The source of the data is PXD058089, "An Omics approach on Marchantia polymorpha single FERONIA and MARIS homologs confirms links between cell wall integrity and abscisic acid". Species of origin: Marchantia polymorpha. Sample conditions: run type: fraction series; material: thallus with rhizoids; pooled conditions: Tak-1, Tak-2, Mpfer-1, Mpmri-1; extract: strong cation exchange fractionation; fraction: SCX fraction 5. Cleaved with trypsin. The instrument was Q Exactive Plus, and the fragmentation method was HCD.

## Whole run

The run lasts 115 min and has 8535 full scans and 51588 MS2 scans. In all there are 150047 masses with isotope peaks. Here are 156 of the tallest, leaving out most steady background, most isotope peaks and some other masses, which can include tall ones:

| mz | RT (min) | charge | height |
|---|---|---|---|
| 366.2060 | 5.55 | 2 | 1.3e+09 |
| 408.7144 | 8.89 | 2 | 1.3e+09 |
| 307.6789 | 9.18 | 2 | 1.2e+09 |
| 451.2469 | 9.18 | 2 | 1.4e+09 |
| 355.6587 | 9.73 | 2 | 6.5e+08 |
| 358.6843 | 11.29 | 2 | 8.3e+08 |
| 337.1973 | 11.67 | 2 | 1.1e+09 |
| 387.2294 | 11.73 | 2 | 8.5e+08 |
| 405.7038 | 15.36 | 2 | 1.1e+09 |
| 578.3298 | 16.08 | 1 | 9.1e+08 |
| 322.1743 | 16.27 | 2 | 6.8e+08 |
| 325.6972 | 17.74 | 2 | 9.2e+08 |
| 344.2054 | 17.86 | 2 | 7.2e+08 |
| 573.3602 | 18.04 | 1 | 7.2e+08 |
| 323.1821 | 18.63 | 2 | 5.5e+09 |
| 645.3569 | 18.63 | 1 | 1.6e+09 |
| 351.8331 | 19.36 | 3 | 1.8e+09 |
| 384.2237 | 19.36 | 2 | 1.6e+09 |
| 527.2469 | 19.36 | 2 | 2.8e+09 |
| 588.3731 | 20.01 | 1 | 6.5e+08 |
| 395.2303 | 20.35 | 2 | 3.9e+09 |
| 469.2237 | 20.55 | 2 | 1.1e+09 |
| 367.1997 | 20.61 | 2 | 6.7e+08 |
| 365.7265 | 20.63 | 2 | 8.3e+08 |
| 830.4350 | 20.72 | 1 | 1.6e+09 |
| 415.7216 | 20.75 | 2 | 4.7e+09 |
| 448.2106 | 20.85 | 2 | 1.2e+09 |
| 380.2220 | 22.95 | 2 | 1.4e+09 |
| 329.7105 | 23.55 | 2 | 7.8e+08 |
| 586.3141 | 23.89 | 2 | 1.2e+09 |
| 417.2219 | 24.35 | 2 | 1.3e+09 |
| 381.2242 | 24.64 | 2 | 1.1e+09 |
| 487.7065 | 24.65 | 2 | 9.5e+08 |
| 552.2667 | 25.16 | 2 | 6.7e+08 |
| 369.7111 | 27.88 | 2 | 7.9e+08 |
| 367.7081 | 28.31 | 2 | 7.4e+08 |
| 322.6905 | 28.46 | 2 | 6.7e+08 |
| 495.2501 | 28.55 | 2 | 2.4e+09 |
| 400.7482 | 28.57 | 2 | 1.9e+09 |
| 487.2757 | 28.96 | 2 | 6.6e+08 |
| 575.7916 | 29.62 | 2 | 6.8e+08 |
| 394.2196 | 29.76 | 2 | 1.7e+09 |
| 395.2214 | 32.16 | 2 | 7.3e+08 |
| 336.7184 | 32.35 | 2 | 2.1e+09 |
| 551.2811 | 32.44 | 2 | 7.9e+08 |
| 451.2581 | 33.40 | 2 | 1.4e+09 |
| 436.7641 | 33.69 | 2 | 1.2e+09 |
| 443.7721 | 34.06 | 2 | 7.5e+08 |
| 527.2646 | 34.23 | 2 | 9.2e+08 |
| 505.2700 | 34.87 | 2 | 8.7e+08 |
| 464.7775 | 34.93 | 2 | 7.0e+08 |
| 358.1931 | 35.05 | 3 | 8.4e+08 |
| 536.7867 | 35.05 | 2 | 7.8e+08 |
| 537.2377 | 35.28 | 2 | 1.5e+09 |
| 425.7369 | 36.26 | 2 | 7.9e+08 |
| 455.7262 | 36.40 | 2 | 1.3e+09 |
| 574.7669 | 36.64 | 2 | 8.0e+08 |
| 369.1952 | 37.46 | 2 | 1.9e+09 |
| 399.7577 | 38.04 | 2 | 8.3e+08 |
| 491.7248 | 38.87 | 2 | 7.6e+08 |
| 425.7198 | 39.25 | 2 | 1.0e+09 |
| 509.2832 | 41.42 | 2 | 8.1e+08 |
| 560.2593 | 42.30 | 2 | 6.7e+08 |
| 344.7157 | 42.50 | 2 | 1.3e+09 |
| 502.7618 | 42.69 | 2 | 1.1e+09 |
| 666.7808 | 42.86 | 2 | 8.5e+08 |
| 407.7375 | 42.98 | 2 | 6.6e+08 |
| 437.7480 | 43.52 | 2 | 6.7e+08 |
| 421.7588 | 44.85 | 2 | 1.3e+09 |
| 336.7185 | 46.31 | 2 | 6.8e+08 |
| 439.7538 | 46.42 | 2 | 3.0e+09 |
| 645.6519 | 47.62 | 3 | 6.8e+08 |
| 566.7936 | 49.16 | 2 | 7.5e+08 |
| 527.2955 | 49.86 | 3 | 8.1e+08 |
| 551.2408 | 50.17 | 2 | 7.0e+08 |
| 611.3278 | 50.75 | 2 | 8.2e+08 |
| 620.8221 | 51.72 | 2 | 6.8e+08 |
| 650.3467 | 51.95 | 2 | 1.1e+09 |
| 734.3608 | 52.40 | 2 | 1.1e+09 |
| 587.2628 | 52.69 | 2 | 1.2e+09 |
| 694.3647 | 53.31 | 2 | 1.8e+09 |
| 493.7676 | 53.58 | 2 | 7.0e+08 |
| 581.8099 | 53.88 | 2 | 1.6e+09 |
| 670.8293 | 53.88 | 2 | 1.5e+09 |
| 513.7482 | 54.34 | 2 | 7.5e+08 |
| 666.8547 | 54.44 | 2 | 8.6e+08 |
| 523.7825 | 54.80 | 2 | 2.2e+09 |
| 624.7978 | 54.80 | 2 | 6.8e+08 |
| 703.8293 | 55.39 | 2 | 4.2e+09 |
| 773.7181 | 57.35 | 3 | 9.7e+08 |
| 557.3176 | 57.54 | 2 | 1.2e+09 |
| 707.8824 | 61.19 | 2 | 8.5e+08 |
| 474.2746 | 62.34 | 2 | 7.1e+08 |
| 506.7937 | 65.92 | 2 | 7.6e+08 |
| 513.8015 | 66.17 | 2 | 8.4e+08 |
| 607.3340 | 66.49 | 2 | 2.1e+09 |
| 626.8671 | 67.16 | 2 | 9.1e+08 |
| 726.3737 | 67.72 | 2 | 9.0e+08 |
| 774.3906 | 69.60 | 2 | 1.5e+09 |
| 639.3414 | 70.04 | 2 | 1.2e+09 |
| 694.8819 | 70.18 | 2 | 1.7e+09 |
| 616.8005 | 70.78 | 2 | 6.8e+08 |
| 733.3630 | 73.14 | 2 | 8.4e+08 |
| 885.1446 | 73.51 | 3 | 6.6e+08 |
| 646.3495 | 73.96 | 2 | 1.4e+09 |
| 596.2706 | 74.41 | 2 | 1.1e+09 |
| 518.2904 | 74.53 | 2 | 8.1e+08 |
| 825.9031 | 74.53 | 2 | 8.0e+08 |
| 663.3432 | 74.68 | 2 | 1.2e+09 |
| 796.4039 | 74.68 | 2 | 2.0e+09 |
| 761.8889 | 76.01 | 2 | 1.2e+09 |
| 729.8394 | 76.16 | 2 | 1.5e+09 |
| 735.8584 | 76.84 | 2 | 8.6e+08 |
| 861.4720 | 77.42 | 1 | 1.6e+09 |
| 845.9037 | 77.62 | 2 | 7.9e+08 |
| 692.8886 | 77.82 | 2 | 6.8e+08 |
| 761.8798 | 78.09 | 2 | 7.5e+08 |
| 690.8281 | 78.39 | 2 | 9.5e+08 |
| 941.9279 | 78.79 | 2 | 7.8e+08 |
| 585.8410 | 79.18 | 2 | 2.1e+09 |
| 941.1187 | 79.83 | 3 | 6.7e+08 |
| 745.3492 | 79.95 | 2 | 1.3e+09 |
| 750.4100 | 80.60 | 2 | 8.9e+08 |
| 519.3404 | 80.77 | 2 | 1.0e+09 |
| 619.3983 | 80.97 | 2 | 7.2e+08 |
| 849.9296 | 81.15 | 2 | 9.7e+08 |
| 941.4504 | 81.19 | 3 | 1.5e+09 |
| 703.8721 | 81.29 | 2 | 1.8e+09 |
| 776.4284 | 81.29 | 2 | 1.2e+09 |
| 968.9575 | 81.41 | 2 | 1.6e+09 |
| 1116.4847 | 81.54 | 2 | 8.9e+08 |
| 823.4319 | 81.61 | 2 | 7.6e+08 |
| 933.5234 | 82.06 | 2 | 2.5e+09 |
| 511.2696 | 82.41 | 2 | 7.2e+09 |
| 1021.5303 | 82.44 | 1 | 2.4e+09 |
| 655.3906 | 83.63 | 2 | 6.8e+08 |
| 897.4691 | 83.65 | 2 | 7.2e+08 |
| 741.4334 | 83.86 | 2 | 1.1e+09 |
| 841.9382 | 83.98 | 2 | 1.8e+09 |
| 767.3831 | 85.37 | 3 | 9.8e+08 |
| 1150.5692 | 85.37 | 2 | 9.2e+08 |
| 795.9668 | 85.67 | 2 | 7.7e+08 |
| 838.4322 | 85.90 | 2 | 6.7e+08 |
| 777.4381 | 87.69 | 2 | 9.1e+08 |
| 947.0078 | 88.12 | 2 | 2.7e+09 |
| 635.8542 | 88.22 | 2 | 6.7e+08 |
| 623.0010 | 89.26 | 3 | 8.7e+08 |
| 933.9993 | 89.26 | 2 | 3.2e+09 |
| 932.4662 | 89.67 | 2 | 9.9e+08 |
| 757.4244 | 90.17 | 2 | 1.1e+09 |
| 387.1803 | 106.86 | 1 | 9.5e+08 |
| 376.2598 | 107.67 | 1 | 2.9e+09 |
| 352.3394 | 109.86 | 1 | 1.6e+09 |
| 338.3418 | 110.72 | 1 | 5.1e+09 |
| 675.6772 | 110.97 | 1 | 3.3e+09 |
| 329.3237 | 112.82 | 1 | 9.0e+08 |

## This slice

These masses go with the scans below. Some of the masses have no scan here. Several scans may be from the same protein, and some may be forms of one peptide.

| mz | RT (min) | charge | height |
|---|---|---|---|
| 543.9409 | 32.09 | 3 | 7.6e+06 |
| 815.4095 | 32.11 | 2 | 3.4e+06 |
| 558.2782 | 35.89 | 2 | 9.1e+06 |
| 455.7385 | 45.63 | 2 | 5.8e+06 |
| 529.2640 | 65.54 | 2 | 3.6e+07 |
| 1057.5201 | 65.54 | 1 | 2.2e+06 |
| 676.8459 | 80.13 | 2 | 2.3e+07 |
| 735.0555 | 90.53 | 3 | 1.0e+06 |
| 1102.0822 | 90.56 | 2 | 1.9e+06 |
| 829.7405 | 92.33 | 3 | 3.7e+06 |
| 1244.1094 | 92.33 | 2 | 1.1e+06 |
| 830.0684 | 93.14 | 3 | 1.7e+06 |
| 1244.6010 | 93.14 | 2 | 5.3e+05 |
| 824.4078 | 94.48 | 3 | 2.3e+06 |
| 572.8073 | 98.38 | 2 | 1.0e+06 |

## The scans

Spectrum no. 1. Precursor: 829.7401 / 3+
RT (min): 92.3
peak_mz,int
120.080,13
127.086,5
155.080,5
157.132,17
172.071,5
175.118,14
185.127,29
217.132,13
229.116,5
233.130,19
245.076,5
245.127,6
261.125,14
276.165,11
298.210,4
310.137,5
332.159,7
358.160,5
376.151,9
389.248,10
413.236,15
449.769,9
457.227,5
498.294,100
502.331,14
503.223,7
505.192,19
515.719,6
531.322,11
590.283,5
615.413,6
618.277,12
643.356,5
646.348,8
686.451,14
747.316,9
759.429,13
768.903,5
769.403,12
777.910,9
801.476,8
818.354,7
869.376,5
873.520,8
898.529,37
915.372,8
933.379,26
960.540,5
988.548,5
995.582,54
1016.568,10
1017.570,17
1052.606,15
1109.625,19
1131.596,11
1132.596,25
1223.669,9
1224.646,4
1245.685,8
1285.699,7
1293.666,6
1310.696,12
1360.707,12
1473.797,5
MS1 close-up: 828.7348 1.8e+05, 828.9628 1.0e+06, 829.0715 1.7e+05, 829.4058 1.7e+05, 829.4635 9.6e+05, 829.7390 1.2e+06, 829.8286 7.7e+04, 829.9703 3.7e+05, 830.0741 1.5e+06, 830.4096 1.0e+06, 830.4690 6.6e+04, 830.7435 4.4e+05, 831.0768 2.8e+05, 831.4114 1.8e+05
Explained peaks: Imm-F = 120.080; GP-CO internal = 127.086; GP internal = 155.080; AI-CO internal = 157.132; NG internal = 172.071; y1 = 175.118; AI internal = 185.127; PF-CO internal = 217.132; LD internal = 229.116; a2 = 233.130; DE internal = 245.076; PF internal = 245.127; b2 = 261.125; y2 = 276.165; AIL internal = 298.210; PPD internal = 310.137; PFS internal = 332.159; LDE internal = 358.160; b3 = 376.151; y3 = 389.248; DAIL internal = 413.236; y8^2+ = 449.769; y9^2+ = 498.294; y4 = 502.331; PFSNG internal = 503.223; b4 = 505.192; a5 = 590.283; y5 = 615.413; b5 = 618.277; y6 = 686.451; b6 = 747.316; y15-H2O^2+ = 768.903; y15-NH3^2+ = 769.403; y15^2+ = 777.910; y7 = 801.476; b7 = 818.354; b8-CH4SO = 869.376; y8 = 898.529; b8-H2O = 915.372; b8 = 933.379; y9 = 995.582; y10 = 1052.606; y11 = 1109.625; y12 = 1223.669; y13-NH3 = 1293.666; y13 = 1310.696
Best candidate: M(+15.99)LDELEADPFSNGGPPDAILLTR
Match confidence: 0.99
Protein: Damage-control phosphatase ARMT1-like metal-binding domain-containing protein (MARPO_0021s0096, A0A2R6XDQ8)

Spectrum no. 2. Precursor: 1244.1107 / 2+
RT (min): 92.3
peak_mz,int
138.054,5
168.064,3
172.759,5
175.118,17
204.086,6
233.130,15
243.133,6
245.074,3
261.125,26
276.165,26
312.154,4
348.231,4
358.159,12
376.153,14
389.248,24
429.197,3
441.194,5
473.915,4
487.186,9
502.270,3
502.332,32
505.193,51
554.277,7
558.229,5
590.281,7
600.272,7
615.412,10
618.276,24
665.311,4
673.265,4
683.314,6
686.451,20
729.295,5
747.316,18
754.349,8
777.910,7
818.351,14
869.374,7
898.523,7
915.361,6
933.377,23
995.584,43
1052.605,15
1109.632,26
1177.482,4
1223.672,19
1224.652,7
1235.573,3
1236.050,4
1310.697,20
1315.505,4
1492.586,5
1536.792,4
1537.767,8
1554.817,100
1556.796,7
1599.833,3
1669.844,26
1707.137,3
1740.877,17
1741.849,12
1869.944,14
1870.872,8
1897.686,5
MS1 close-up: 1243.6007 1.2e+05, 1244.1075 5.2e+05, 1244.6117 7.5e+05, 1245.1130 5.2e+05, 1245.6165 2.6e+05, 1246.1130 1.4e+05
The same neutral mass as scan 1, at another charge and at about the same time. Recurring here: scan 1's y6, y8, y9, y10, y11, y12, y13 and y15^2+.
Explained peaks: y1 = 175.118; a2 = 233.130; EL internal = 243.133; DE internal = 245.074; b2 = 261.125; y2 = 276.165; b3-CH4SO = 312.154; LDE internal = 358.159; b3 = 376.153; y3 = 389.248; LEAD internal = 429.197; b4-CH4SO = 441.194; b4-H2O = 487.186; y4 = 502.332; b4 = 505.193; b5-CH4SO = 554.277; a5 = 590.281; b5-H2O = 600.272; y5 = 615.412; b5 = 618.276; y6 = 686.451; b6 = 747.316; y15^2+ = 777.910; b7 = 818.351; y8 = 898.523; b8-H2O = 915.361; b8 = 933.377; y9 = 995.584; y10 = 1052.605; y11 = 1109.632; y12 = 1223.672; precursor-NH3^2+ = 1235.573; y13 = 1310.697; y15-H2O = 1536.792; y15 = 1554.817; y16 = 1669.844; y17 = 1740.877
Best candidate: M(+15.99)LDELEADPFSNGGPPDAILLTR
Match confidence: 0.99
Protein: Damage-control phosphatase ARMT1-like metal-binding domain-containing protein (MARPO_0021s0096, A0A2R6XDQ8)

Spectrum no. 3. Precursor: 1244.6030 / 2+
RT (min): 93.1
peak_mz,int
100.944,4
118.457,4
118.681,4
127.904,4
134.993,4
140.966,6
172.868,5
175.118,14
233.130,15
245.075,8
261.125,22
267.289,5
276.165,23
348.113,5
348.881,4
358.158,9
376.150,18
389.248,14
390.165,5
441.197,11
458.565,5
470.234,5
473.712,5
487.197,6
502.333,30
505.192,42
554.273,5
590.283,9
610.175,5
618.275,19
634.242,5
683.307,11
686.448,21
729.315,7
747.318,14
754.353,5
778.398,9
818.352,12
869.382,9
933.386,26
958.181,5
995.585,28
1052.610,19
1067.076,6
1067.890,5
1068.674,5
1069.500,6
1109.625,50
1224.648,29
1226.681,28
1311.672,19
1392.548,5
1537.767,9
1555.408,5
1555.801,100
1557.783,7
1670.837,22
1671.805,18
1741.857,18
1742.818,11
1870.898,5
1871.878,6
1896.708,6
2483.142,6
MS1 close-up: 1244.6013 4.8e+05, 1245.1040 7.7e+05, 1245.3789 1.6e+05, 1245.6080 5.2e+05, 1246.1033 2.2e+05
Against scan 2, this peptide measures about 0.98 Da heavier. The peaks in common include scan 2's y1, y2, y3, y4, y6, y9, y10 and y11. Moved by the same mass, divided by the ion's charge: that scan's y12 to 1224.648, y13 to 1311.672, y15 to 1555.801, y15^2+ to 778.398, y16 to 1670.837.
Explained peaks: y1 = 175.118; a2 = 233.130; DE internal = 245.075; b2 = 261.125; y2 = 276.165; LDE internal = 358.158; b3 = 376.150; y3 = 389.248; b4-CH4SO = 441.197; DELE internal = 487.197; y4 = 502.333; b4 = 505.192; a5 = 590.283; b5 = 618.275; y6 = 686.448; b6-H2O = 729.315; b6 = 747.318; b7-CH4SO = 754.353; y15^2+ = 778.398; b7 = 818.352; b8-CH4SO = 869.382; b8 = 933.386; y9 = 995.585; y10 = 1052.610; y11 = 1109.625; y12 = 1224.648; y13 = 1311.672; y15-H2O = 1537.767; y15 = 1555.801; y16 = 1670.837; y17 = 1741.857; y18 = 1870.898
Best candidate: M(+15.99)LDELEADPFSN(+0.98)GGPPDAILLTR
Match confidence: 0.99
Protein: Damage-control phosphatase ARMT1-like metal-binding domain-containing protein (MARPO_0021s0096, A0A2R6XDQ8)

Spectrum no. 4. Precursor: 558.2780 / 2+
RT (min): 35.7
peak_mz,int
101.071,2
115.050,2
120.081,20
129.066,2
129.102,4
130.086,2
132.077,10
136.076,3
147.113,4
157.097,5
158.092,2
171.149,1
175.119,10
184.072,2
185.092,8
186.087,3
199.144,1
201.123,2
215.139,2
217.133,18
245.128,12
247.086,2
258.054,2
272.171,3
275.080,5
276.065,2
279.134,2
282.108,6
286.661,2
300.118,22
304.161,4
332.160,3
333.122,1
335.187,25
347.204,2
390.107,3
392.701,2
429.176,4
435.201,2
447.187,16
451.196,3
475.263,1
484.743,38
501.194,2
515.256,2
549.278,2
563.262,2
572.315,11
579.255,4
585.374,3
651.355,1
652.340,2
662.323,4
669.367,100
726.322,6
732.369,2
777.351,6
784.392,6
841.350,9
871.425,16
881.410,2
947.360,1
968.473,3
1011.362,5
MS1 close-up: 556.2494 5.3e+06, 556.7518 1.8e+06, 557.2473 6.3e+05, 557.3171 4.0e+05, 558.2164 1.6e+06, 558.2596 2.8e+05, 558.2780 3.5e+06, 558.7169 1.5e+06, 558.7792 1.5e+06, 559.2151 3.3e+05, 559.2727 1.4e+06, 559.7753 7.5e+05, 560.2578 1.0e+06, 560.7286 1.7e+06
Explained peaks: Imm-Q = 101.071; Imm-F = 120.081; PS-CO internal = 157.097; y1-NH3 = 158.092; y1 = 175.119; PS internal = 185.092; a2 = 217.133; b2 = 245.128; PSD-H2O internal = 282.108; y5^2+ = 286.661; PSD internal = 300.118; b3 = 332.160; y6^2+ = 335.187; y3 = 347.204; y7^2+ = 392.701; b4-H2O = 429.176; b4 = 447.187; y4 = 475.263; y9^2+ = 484.743; precursor-H2O^2+ = 549.278; y5 = 572.315; y6-H2O = 651.355; y6-NH3 = 652.340; y6 = 669.367; y7 = 784.392; y8 = 871.425; y9 = 968.473
Best candidate: FPSDPPQATR
Match confidence: 0.99
Protein: Damage-control phosphatase ARMT1-like metal-binding domain-containing protein (MARPO_0021s0096, A0A2R6XDQ8)
Likely interfering peptide: NC(+57.02)DFQM(+15.99)ER [z=2] - b2 = 275.080; y2 = 304.161; b3 = 390.107; y3 = 451.196; y4 = 579.255; y5 = 726.322; y6 = 841.350

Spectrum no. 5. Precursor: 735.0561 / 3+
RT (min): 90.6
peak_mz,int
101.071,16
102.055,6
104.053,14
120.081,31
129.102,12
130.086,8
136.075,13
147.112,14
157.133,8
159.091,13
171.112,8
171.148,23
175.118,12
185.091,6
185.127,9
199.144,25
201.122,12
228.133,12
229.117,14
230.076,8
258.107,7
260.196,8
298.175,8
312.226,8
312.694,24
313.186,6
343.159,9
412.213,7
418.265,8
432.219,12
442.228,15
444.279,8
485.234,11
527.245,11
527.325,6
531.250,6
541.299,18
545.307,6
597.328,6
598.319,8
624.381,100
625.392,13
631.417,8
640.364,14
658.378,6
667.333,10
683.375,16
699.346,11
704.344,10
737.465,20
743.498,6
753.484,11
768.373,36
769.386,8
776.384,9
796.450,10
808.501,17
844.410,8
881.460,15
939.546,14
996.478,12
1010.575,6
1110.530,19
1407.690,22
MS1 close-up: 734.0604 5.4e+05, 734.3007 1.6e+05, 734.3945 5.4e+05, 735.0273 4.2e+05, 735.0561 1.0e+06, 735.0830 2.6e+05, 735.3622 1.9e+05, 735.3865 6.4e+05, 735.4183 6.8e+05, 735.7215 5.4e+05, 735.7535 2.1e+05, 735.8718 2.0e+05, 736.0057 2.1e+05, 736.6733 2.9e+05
Explained peaks: Imm-E = 102.055; y1-H2O = 129.102; y1-NH3 = 130.086; Imm-Y = 136.075; y1 = 147.112; a2 = 171.148; b2 = 199.144; y2 = 260.196; LPS internal = 298.175; b3 = 312.226; NDL internal = 343.159; PSIND internal = 527.245; y5 = 667.333; b7 = 683.375; y12^2+ = 704.344; y6 = 768.373; b8 = 796.450; y7 = 881.460; y8 = 996.478; y9 = 1110.530; y12 = 1407.690
Best candidate: VVLAANDLPSINDITYDELK
Match confidence: 0.99
Protein: Damage-control phosphatase ARMT1-like metal-binding domain-containing protein (MARPO_0021s0096, A0A2R6XDQ8)

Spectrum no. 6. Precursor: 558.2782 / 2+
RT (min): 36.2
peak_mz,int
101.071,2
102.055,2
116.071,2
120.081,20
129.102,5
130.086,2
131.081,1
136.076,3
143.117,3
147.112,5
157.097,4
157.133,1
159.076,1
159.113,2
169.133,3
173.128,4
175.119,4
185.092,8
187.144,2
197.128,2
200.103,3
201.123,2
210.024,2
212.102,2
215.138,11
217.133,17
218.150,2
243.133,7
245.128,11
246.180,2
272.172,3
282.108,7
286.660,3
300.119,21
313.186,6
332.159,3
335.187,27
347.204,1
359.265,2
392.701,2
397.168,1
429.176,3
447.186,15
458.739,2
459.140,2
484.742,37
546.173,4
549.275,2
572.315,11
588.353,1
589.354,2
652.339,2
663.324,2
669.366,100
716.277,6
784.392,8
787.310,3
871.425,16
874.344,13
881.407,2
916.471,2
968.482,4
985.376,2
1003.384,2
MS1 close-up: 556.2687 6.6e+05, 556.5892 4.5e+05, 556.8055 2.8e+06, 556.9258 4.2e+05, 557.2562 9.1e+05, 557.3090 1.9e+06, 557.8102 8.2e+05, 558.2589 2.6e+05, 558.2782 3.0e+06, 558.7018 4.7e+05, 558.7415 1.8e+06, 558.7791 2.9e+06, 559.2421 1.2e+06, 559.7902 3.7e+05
Same precursor as scan 4. Recurring here: that scan's y5^2+, y6, y6^2+, y7, y7^2+, y8, y9 and y9^2+.
Explained peaks: Imm-Q = 101.071; Imm-F = 120.081; PS-CO internal = 157.097; y1 = 175.119; PS internal = 185.092; QA internal = 200.103; a2 = 217.133; b2 = 245.128; PSD-H2O internal = 282.108; y5^2+ = 286.660; PSD internal = 300.119; b3 = 332.159; y6^2+ = 335.187; y3 = 347.204; y7^2+ = 392.701; PSDP internal = 397.168; b4-H2O = 429.176; b4 = 447.186; y9^2+ = 484.742; precursor-H2O^2+ = 549.275; y5 = 572.315; y6-NH3 = 652.339; y6 = 669.366; y7 = 784.392; y8 = 871.425; y9 = 968.482
Best candidate: FPSDPPQATR
Match confidence: 0.99
Protein: Damage-control phosphatase ARMT1-like metal-binding domain-containing protein (MARPO_0021s0096, A0A2R6XDQ8)

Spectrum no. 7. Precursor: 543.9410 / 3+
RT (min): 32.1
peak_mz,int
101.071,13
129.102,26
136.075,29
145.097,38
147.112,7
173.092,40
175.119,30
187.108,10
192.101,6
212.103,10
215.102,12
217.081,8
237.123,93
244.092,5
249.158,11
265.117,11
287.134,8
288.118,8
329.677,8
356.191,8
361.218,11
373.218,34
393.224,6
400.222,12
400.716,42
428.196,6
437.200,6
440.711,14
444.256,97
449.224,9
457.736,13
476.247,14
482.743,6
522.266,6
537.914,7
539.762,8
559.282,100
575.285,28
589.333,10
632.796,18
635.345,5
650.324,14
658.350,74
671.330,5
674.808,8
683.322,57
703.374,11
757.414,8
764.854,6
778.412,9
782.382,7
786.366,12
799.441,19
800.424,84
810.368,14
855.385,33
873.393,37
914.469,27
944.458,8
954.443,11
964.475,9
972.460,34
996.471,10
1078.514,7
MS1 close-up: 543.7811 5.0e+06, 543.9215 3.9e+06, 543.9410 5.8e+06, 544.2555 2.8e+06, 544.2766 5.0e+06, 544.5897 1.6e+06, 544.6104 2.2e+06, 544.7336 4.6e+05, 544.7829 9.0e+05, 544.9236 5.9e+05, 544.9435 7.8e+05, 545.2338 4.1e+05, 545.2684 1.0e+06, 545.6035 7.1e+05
Explained peaks: Imm-Q = 101.071; y1 = 175.119; y6^2+ = 329.677; y3-NH3 = 356.191; y3 = 373.218; b8-H2O^2+ = 428.196; b8^2+ = 437.200; y4 = 444.256; y5 = 559.282; y6 = 658.350; b6 = 671.330; y7 = 757.414; b7 = 786.366; b8-H2O = 855.385; b8 = 873.393; b9-H2O = 954.443; b9 = 972.460
Best candidate: KVAEQDDSVVDAPTR
Match confidence: 0.99
Protein: Damage-control phosphatase ARMT1-like metal-binding domain-containing protein (MARPO_0021s0096, A0A2R6XDQ8)

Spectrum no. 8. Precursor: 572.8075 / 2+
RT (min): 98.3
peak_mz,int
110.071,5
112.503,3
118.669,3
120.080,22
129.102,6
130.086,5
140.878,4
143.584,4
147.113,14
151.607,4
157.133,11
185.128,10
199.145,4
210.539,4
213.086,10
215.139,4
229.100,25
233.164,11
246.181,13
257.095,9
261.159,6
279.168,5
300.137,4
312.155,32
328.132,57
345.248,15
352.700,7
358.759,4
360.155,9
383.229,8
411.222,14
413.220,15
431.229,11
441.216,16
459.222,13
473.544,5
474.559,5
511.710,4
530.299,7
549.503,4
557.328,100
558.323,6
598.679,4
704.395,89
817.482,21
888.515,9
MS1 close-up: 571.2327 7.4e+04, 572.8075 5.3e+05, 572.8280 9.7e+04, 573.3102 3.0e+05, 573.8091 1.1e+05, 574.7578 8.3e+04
Explained peaks: Imm-F = 120.080; y1-H2O = 129.102; y1-NH3 = 130.086; y1 = 147.113; LA-CO internal = 157.133; LA internal = 185.128; VV internal = 199.145; PD internal = 213.086; a2 = 229.100; LF-CO internal = 233.164; y2 = 246.181; b2 = 257.095; LF internal = 261.159; y5^2+ = 279.168; a3 = 300.137; PDV internal = 312.155; b3 = 328.132; y3 = 345.248; y6^2+ = 352.700; FPD internal = 360.155; PDVV internal = 411.222; a4 = 413.220; b4 = 441.216; FPDV internal = 459.222; y5 = 557.328; y6 = 704.395; y7 = 817.482; y8 = 888.515
Best candidate: C(+39.99)LALFPDVVK
Match confidence: 0.75
Protein: Damage-control phosphatase ARMT1-like metal-binding domain-containing protein (MARPO_0021s0096, A0A2R6XDQ8), if the peptide is right

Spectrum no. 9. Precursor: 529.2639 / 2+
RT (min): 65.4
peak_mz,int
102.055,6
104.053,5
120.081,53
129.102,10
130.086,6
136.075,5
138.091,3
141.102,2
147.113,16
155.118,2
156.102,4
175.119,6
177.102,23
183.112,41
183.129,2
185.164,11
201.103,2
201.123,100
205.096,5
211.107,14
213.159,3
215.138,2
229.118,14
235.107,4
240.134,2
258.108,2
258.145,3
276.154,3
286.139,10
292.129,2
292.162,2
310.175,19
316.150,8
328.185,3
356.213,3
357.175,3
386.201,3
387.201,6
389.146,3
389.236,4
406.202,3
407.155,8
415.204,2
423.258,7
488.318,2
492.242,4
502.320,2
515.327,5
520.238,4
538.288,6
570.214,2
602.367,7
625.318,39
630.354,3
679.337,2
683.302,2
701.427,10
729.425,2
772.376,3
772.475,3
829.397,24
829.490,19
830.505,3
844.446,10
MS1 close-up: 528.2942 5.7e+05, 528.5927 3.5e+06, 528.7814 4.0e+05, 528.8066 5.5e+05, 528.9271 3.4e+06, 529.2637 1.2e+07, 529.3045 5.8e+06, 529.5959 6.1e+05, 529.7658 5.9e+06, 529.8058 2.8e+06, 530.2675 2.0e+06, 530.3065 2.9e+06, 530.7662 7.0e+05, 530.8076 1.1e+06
Explained peaks: a1 = 102.055; Imm-F = 120.081; y1-H2O = 129.102; y1-NH3 = 130.086; Imm-Y = 136.075; y1 = 147.113; GF-CO internal = 177.102; a2 = 201.123; GF internal = 205.096; b2-H2O = 211.107; b2 = 229.118; FS internal = 235.107; a3 = 258.145; b3 = 286.139; GFS internal = 292.129; y2-H2O = 292.162; y2 = 310.175; SDI internal = 316.150; y7-H2O^2+ = 406.202; GFSD internal = 407.155; y7^2+ = 415.204; y3 = 423.258; a5 = 492.242; b5 = 520.238; y4 = 538.288; y5 = 625.318; y6 = 772.376; y7 = 829.397
Best candidate: EVGFSDIYK
Match confidence: 0.99
Protein: Damage-control phosphatase ARMT1-like metal-binding domain-containing protein (MARPO_0021s0096, A0A2R6XDQ8)

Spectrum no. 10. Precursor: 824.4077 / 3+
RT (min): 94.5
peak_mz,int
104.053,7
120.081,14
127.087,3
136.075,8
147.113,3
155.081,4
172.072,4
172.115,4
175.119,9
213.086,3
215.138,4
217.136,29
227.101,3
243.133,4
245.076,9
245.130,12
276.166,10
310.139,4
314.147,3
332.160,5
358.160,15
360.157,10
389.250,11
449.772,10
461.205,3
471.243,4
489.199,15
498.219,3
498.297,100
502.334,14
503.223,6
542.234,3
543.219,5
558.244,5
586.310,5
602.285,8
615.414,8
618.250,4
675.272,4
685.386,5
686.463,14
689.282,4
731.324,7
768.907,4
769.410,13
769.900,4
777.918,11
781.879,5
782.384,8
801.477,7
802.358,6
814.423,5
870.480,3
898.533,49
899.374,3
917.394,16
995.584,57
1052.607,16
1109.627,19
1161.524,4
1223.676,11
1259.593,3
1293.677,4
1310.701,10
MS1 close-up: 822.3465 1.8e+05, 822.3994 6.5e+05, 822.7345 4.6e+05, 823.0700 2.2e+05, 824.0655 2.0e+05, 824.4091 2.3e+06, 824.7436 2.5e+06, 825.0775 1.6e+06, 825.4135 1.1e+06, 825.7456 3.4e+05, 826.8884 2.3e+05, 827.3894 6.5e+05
Relative to scan 1, the neutral mass is about 16.00 Da lighter. Shared peaks include scan 1's y8^2+, y9, y9^2+, y10, y11, y12, y13 and y15^2+. Shifted by that mass: scan 1's b2 to 245.130, b3 to 360.157, b4 to 489.199, b5 to 602.285, b6 to 731.324.
Explained peaks: Imm-M = 104.053; Imm-F = 120.081; GP-CO internal = 127.087; GP internal = 155.081; NG internal = 172.072; y1 = 175.119; DP internal = 213.086; LT internal = 215.138; a2 = 217.136; EL internal = 243.133; DE internal = 245.076; b2 = 245.130; y2 = 276.166; PPD internal = 310.139; a3 = 332.160; LDE internal = 358.160; b3 = 360.157; y3 = 389.250; y8^2+ = 449.772; a4 = 461.205; LDEL internal = 471.243; b4 = 489.199; y9^2+ = 498.297; y4 = 502.334; PFSNG internal = 503.223; b5 = 602.285; y5 = 615.414; y6 = 686.463; b6 = 731.324; y15-H2O^2+ = 768.907; y15-NH3^2+ = 769.410; y15^2+ = 777.918; y7 = 801.477; b7 = 802.358; y8 = 898.533; b8-H2O = 899.374; b8 = 917.394; y9 = 995.584; y10 = 1052.607; y11 = 1109.627; b10 = 1161.524; y12 = 1223.676; y13-NH3 = 1293.677; y13 = 1310.701
Best candidate: MLDELEADPFSNGGPPDAILLTR
Match confidence: 0.99
Protein: Damage-control phosphatase ARMT1-like metal-binding domain-containing protein (MARPO_0021s0096, A0A2R6XDQ8)

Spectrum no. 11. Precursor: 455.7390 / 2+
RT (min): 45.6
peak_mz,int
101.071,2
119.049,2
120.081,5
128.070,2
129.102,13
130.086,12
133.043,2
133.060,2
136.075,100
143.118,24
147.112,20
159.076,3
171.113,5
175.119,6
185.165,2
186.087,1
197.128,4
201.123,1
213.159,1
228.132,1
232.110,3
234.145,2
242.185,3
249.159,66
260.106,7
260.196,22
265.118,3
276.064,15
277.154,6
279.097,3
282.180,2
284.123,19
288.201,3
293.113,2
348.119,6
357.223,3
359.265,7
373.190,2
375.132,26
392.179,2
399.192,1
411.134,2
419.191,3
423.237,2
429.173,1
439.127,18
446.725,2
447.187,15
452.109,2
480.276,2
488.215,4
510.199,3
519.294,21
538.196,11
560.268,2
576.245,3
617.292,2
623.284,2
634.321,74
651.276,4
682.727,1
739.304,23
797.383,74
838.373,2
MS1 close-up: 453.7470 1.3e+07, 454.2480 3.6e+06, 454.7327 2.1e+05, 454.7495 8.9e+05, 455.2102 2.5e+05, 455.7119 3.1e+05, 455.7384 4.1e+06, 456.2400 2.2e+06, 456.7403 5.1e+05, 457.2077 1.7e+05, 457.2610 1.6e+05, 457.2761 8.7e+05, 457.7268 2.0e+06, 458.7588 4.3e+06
Explained peaks: y1-H2O = 129.102; y1-NH3 = 130.086; Imm-C(cam) = 133.043; Imm-Y = 136.075; y1 = 147.112; VI-CO internal = 185.165; VI internal = 213.159; C(+57.02)V-CO internal = 232.110; y2-H2O = 242.185; a2 = 249.159; C(+57.02)V internal = 260.106; y2 = 260.196; DC(+57.02) internal = 276.064; b2 = 277.154; YD internal = 279.097; y3 = 359.265; C(+57.02)VI internal = 373.190; DC(+57.02)V internal = 375.132; b3 = 392.179; y6^2+ = 399.192; YDC(+57.02) internal = 439.127; DC(+57.02)VI internal = 488.215; y4 = 519.294; YDC(+57.02)V internal = 538.196; y5-NH3 = 617.292; a5 = 623.284; y5 = 634.321; b5 = 651.276; y6 = 797.383
Best candidate: LYDC(+57.02)VIK
Match confidence: 0.99
Protein: Damage-control phosphatase ARMT1-like metal-binding domain-containing protein (MARPO_0021s0096, A0A2R6XDQ8)

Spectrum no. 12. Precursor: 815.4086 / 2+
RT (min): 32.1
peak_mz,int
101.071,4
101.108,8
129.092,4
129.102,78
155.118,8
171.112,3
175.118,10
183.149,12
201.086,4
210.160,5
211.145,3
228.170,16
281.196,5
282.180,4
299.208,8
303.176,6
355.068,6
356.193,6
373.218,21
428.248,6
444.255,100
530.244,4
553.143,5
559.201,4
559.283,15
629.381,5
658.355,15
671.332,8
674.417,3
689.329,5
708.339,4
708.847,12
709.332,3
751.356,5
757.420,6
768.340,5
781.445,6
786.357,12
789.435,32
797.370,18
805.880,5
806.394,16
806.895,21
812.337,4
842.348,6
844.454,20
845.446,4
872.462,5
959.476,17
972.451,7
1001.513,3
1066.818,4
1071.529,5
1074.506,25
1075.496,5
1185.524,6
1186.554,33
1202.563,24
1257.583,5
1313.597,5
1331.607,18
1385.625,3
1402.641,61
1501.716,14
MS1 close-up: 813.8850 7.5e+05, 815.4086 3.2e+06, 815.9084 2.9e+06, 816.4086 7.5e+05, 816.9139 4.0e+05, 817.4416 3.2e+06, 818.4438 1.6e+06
The same neutral mass as scan 7, in a different charge state and at about the same time. Shared peaks include scan 7's b7, b9, y1, y3, y4, y5, y6 and y7.
Explained peaks: Imm-Q = 101.071; a1 = 101.108; VA internal = 171.112; y1 = 175.118; AE internal = 201.086; b2-H2O = 210.160; b2-NH3 = 211.145; b2 = 228.170; b3-H2O = 281.196; b3-NH3 = 282.180; b3 = 299.208; y3-NH3 = 356.193; y3 = 373.218; b4 = 428.248; y4 = 444.255; y5 = 559.283; y6 = 658.355; b6 = 671.332; y14^2+ = 751.356; y7 = 757.420; b7-H2O = 768.340; b7 = 786.357; precursor-H2O^2+ = 806.394; precursor-NH3^2+ = 806.895; y8 = 844.454; y9 = 959.476; b9 = 972.451; b10 = 1071.529; y10 = 1074.506; y11-NH3 = 1185.524; b11 = 1186.554; y11 = 1202.563; b12 = 1257.583; y12-H2O = 1313.597; y12 = 1331.607; y13-NH3 = 1385.625; y13 = 1402.641; y14 = 1501.716
Best candidate: KVAEQDDSVVDAPTR
Match confidence: 0.99
Protein: Damage-control phosphatase ARMT1-like metal-binding domain-containing protein (MARPO_0021s0096, A0A2R6XDQ8)

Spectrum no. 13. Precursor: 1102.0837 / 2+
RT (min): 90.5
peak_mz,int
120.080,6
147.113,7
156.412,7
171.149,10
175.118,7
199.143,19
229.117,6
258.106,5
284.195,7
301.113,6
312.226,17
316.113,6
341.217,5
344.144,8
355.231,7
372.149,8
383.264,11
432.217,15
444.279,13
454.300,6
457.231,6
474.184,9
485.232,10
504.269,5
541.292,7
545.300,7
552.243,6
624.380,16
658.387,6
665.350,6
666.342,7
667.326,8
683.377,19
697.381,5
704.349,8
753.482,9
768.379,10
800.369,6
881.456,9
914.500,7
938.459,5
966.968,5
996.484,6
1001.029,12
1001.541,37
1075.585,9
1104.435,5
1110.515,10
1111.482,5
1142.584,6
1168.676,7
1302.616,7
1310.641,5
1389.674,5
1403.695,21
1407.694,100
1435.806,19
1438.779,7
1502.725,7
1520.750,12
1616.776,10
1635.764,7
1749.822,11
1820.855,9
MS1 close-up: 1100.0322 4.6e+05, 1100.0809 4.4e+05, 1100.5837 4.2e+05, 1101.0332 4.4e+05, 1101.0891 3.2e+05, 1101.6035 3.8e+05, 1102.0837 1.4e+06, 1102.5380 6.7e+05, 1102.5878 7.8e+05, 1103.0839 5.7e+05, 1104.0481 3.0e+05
Same neutral mass as scan 5, in a different charge state and at about the same time. Recurring here: that scan's y1, y5, y6, y7, y8, y9, y12 and y12^2+.
Explained peaks: y1 = 147.113; a2 = 171.149; b2 = 199.143; DL internal = 229.117; VLA internal = 284.195; AND internal = 301.113; b3 = 312.226; VLAA internal = 355.231; AAND internal = 372.149; b4 = 383.264; b5 = 454.300; y4 = 504.269; b7-H2O = 665.350; b7-NH3 = 666.342; y5 = 667.326; b7 = 683.377; y12^2+ = 704.349; y6 = 768.379; y7 = 881.456; y8 = 996.484; y9 = 1110.515; y11 = 1310.641; y12-H2O = 1389.674; y12 = 1407.694
Best candidate: VVLAANDLPSINDITYDELK
Match confidence: 0.99
Protein: Damage-control phosphatase ARMT1-like metal-binding domain-containing protein (MARPO_0021s0096, A0A2R6XDQ8)

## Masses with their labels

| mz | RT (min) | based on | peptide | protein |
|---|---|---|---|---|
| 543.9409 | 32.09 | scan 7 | KVAEQDDSVVDAPTR | Damage-control phosphatase ARMT1-like metal-binding domain-containing protein (A0A2R6XDQ8) |
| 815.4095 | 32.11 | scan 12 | KVAEQDDSVVDAPTR | Damage-control phosphatase ARMT1-like metal-binding domain-containing protein (A0A2R6XDQ8) |
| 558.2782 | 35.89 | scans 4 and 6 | FPSDPPQATR | Damage-control phosphatase ARMT1-like metal-binding domain-containing protein (A0A2R6XDQ8) |
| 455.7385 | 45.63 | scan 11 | LYDC(+57.02)VIK | Damage-control phosphatase ARMT1-like metal-binding domain-containing protein (A0A2R6XDQ8) |
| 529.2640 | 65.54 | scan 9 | EVGFSDIYK | Damage-control phosphatase ARMT1-like metal-binding domain-containing protein (A0A2R6XDQ8) |
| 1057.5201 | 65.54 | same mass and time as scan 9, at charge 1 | EVGFSDIYK | Damage-control phosphatase ARMT1-like metal-binding domain-containing protein (A0A2R6XDQ8) |
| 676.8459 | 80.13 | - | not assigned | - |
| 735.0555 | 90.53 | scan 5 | VVLAANDLPSINDITYDELK | Damage-control phosphatase ARMT1-like metal-binding domain-containing protein (A0A2R6XDQ8) |
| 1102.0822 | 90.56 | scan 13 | VVLAANDLPSINDITYDELK | Damage-control phosphatase ARMT1-like metal-binding domain-containing protein (A0A2R6XDQ8) |
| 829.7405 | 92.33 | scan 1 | M(+15.99)LDELEADPFSNGGPPDAILLTR | Damage-control phosphatase ARMT1-like metal-binding domain-containing protein (A0A2R6XDQ8) |
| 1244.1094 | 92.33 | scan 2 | M(+15.99)LDELEADPFSNGGPPDAILLTR | Damage-control phosphatase ARMT1-like metal-binding domain-containing protein (A0A2R6XDQ8) |
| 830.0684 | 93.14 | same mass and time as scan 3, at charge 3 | M(+15.99)LDELEADPFSN(+0.98)GGPPDAILLTR | Damage-control phosphatase ARMT1-like metal-binding domain-containing protein (A0A2R6XDQ8) |
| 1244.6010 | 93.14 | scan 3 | M(+15.99)LDELEADPFSN(+0.98)GGPPDAILLTR | Damage-control phosphatase ARMT1-like metal-binding domain-containing protein (A0A2R6XDQ8) |
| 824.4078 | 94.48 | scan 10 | MLDELEADPFSNGGPPDAILLTR | Damage-control phosphatase ARMT1-like metal-binding domain-containing protein (A0A2R6XDQ8) |
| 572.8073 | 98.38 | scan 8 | C(+39.99)LALFPDVVK (uncertain) | Damage-control phosphatase ARMT1-like metal-binding domain-containing protein (A0A2R6XDQ8), if the peptide is right |

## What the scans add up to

- Scans 1, 2, 3, 4, 5, 6, 7, 9, 10, 11, 12 and 13: 6 peptides of Damage-control phosphatase ARMT1-like metal-binding domain-containing protein (MARPO_0021s0096, A0A2R6XDQ8). These scans cover residues 30-39, 57-71, 82-104, 112-120, 243-262 and 356-362 of its 368 residues. Scan 8 may belong here too.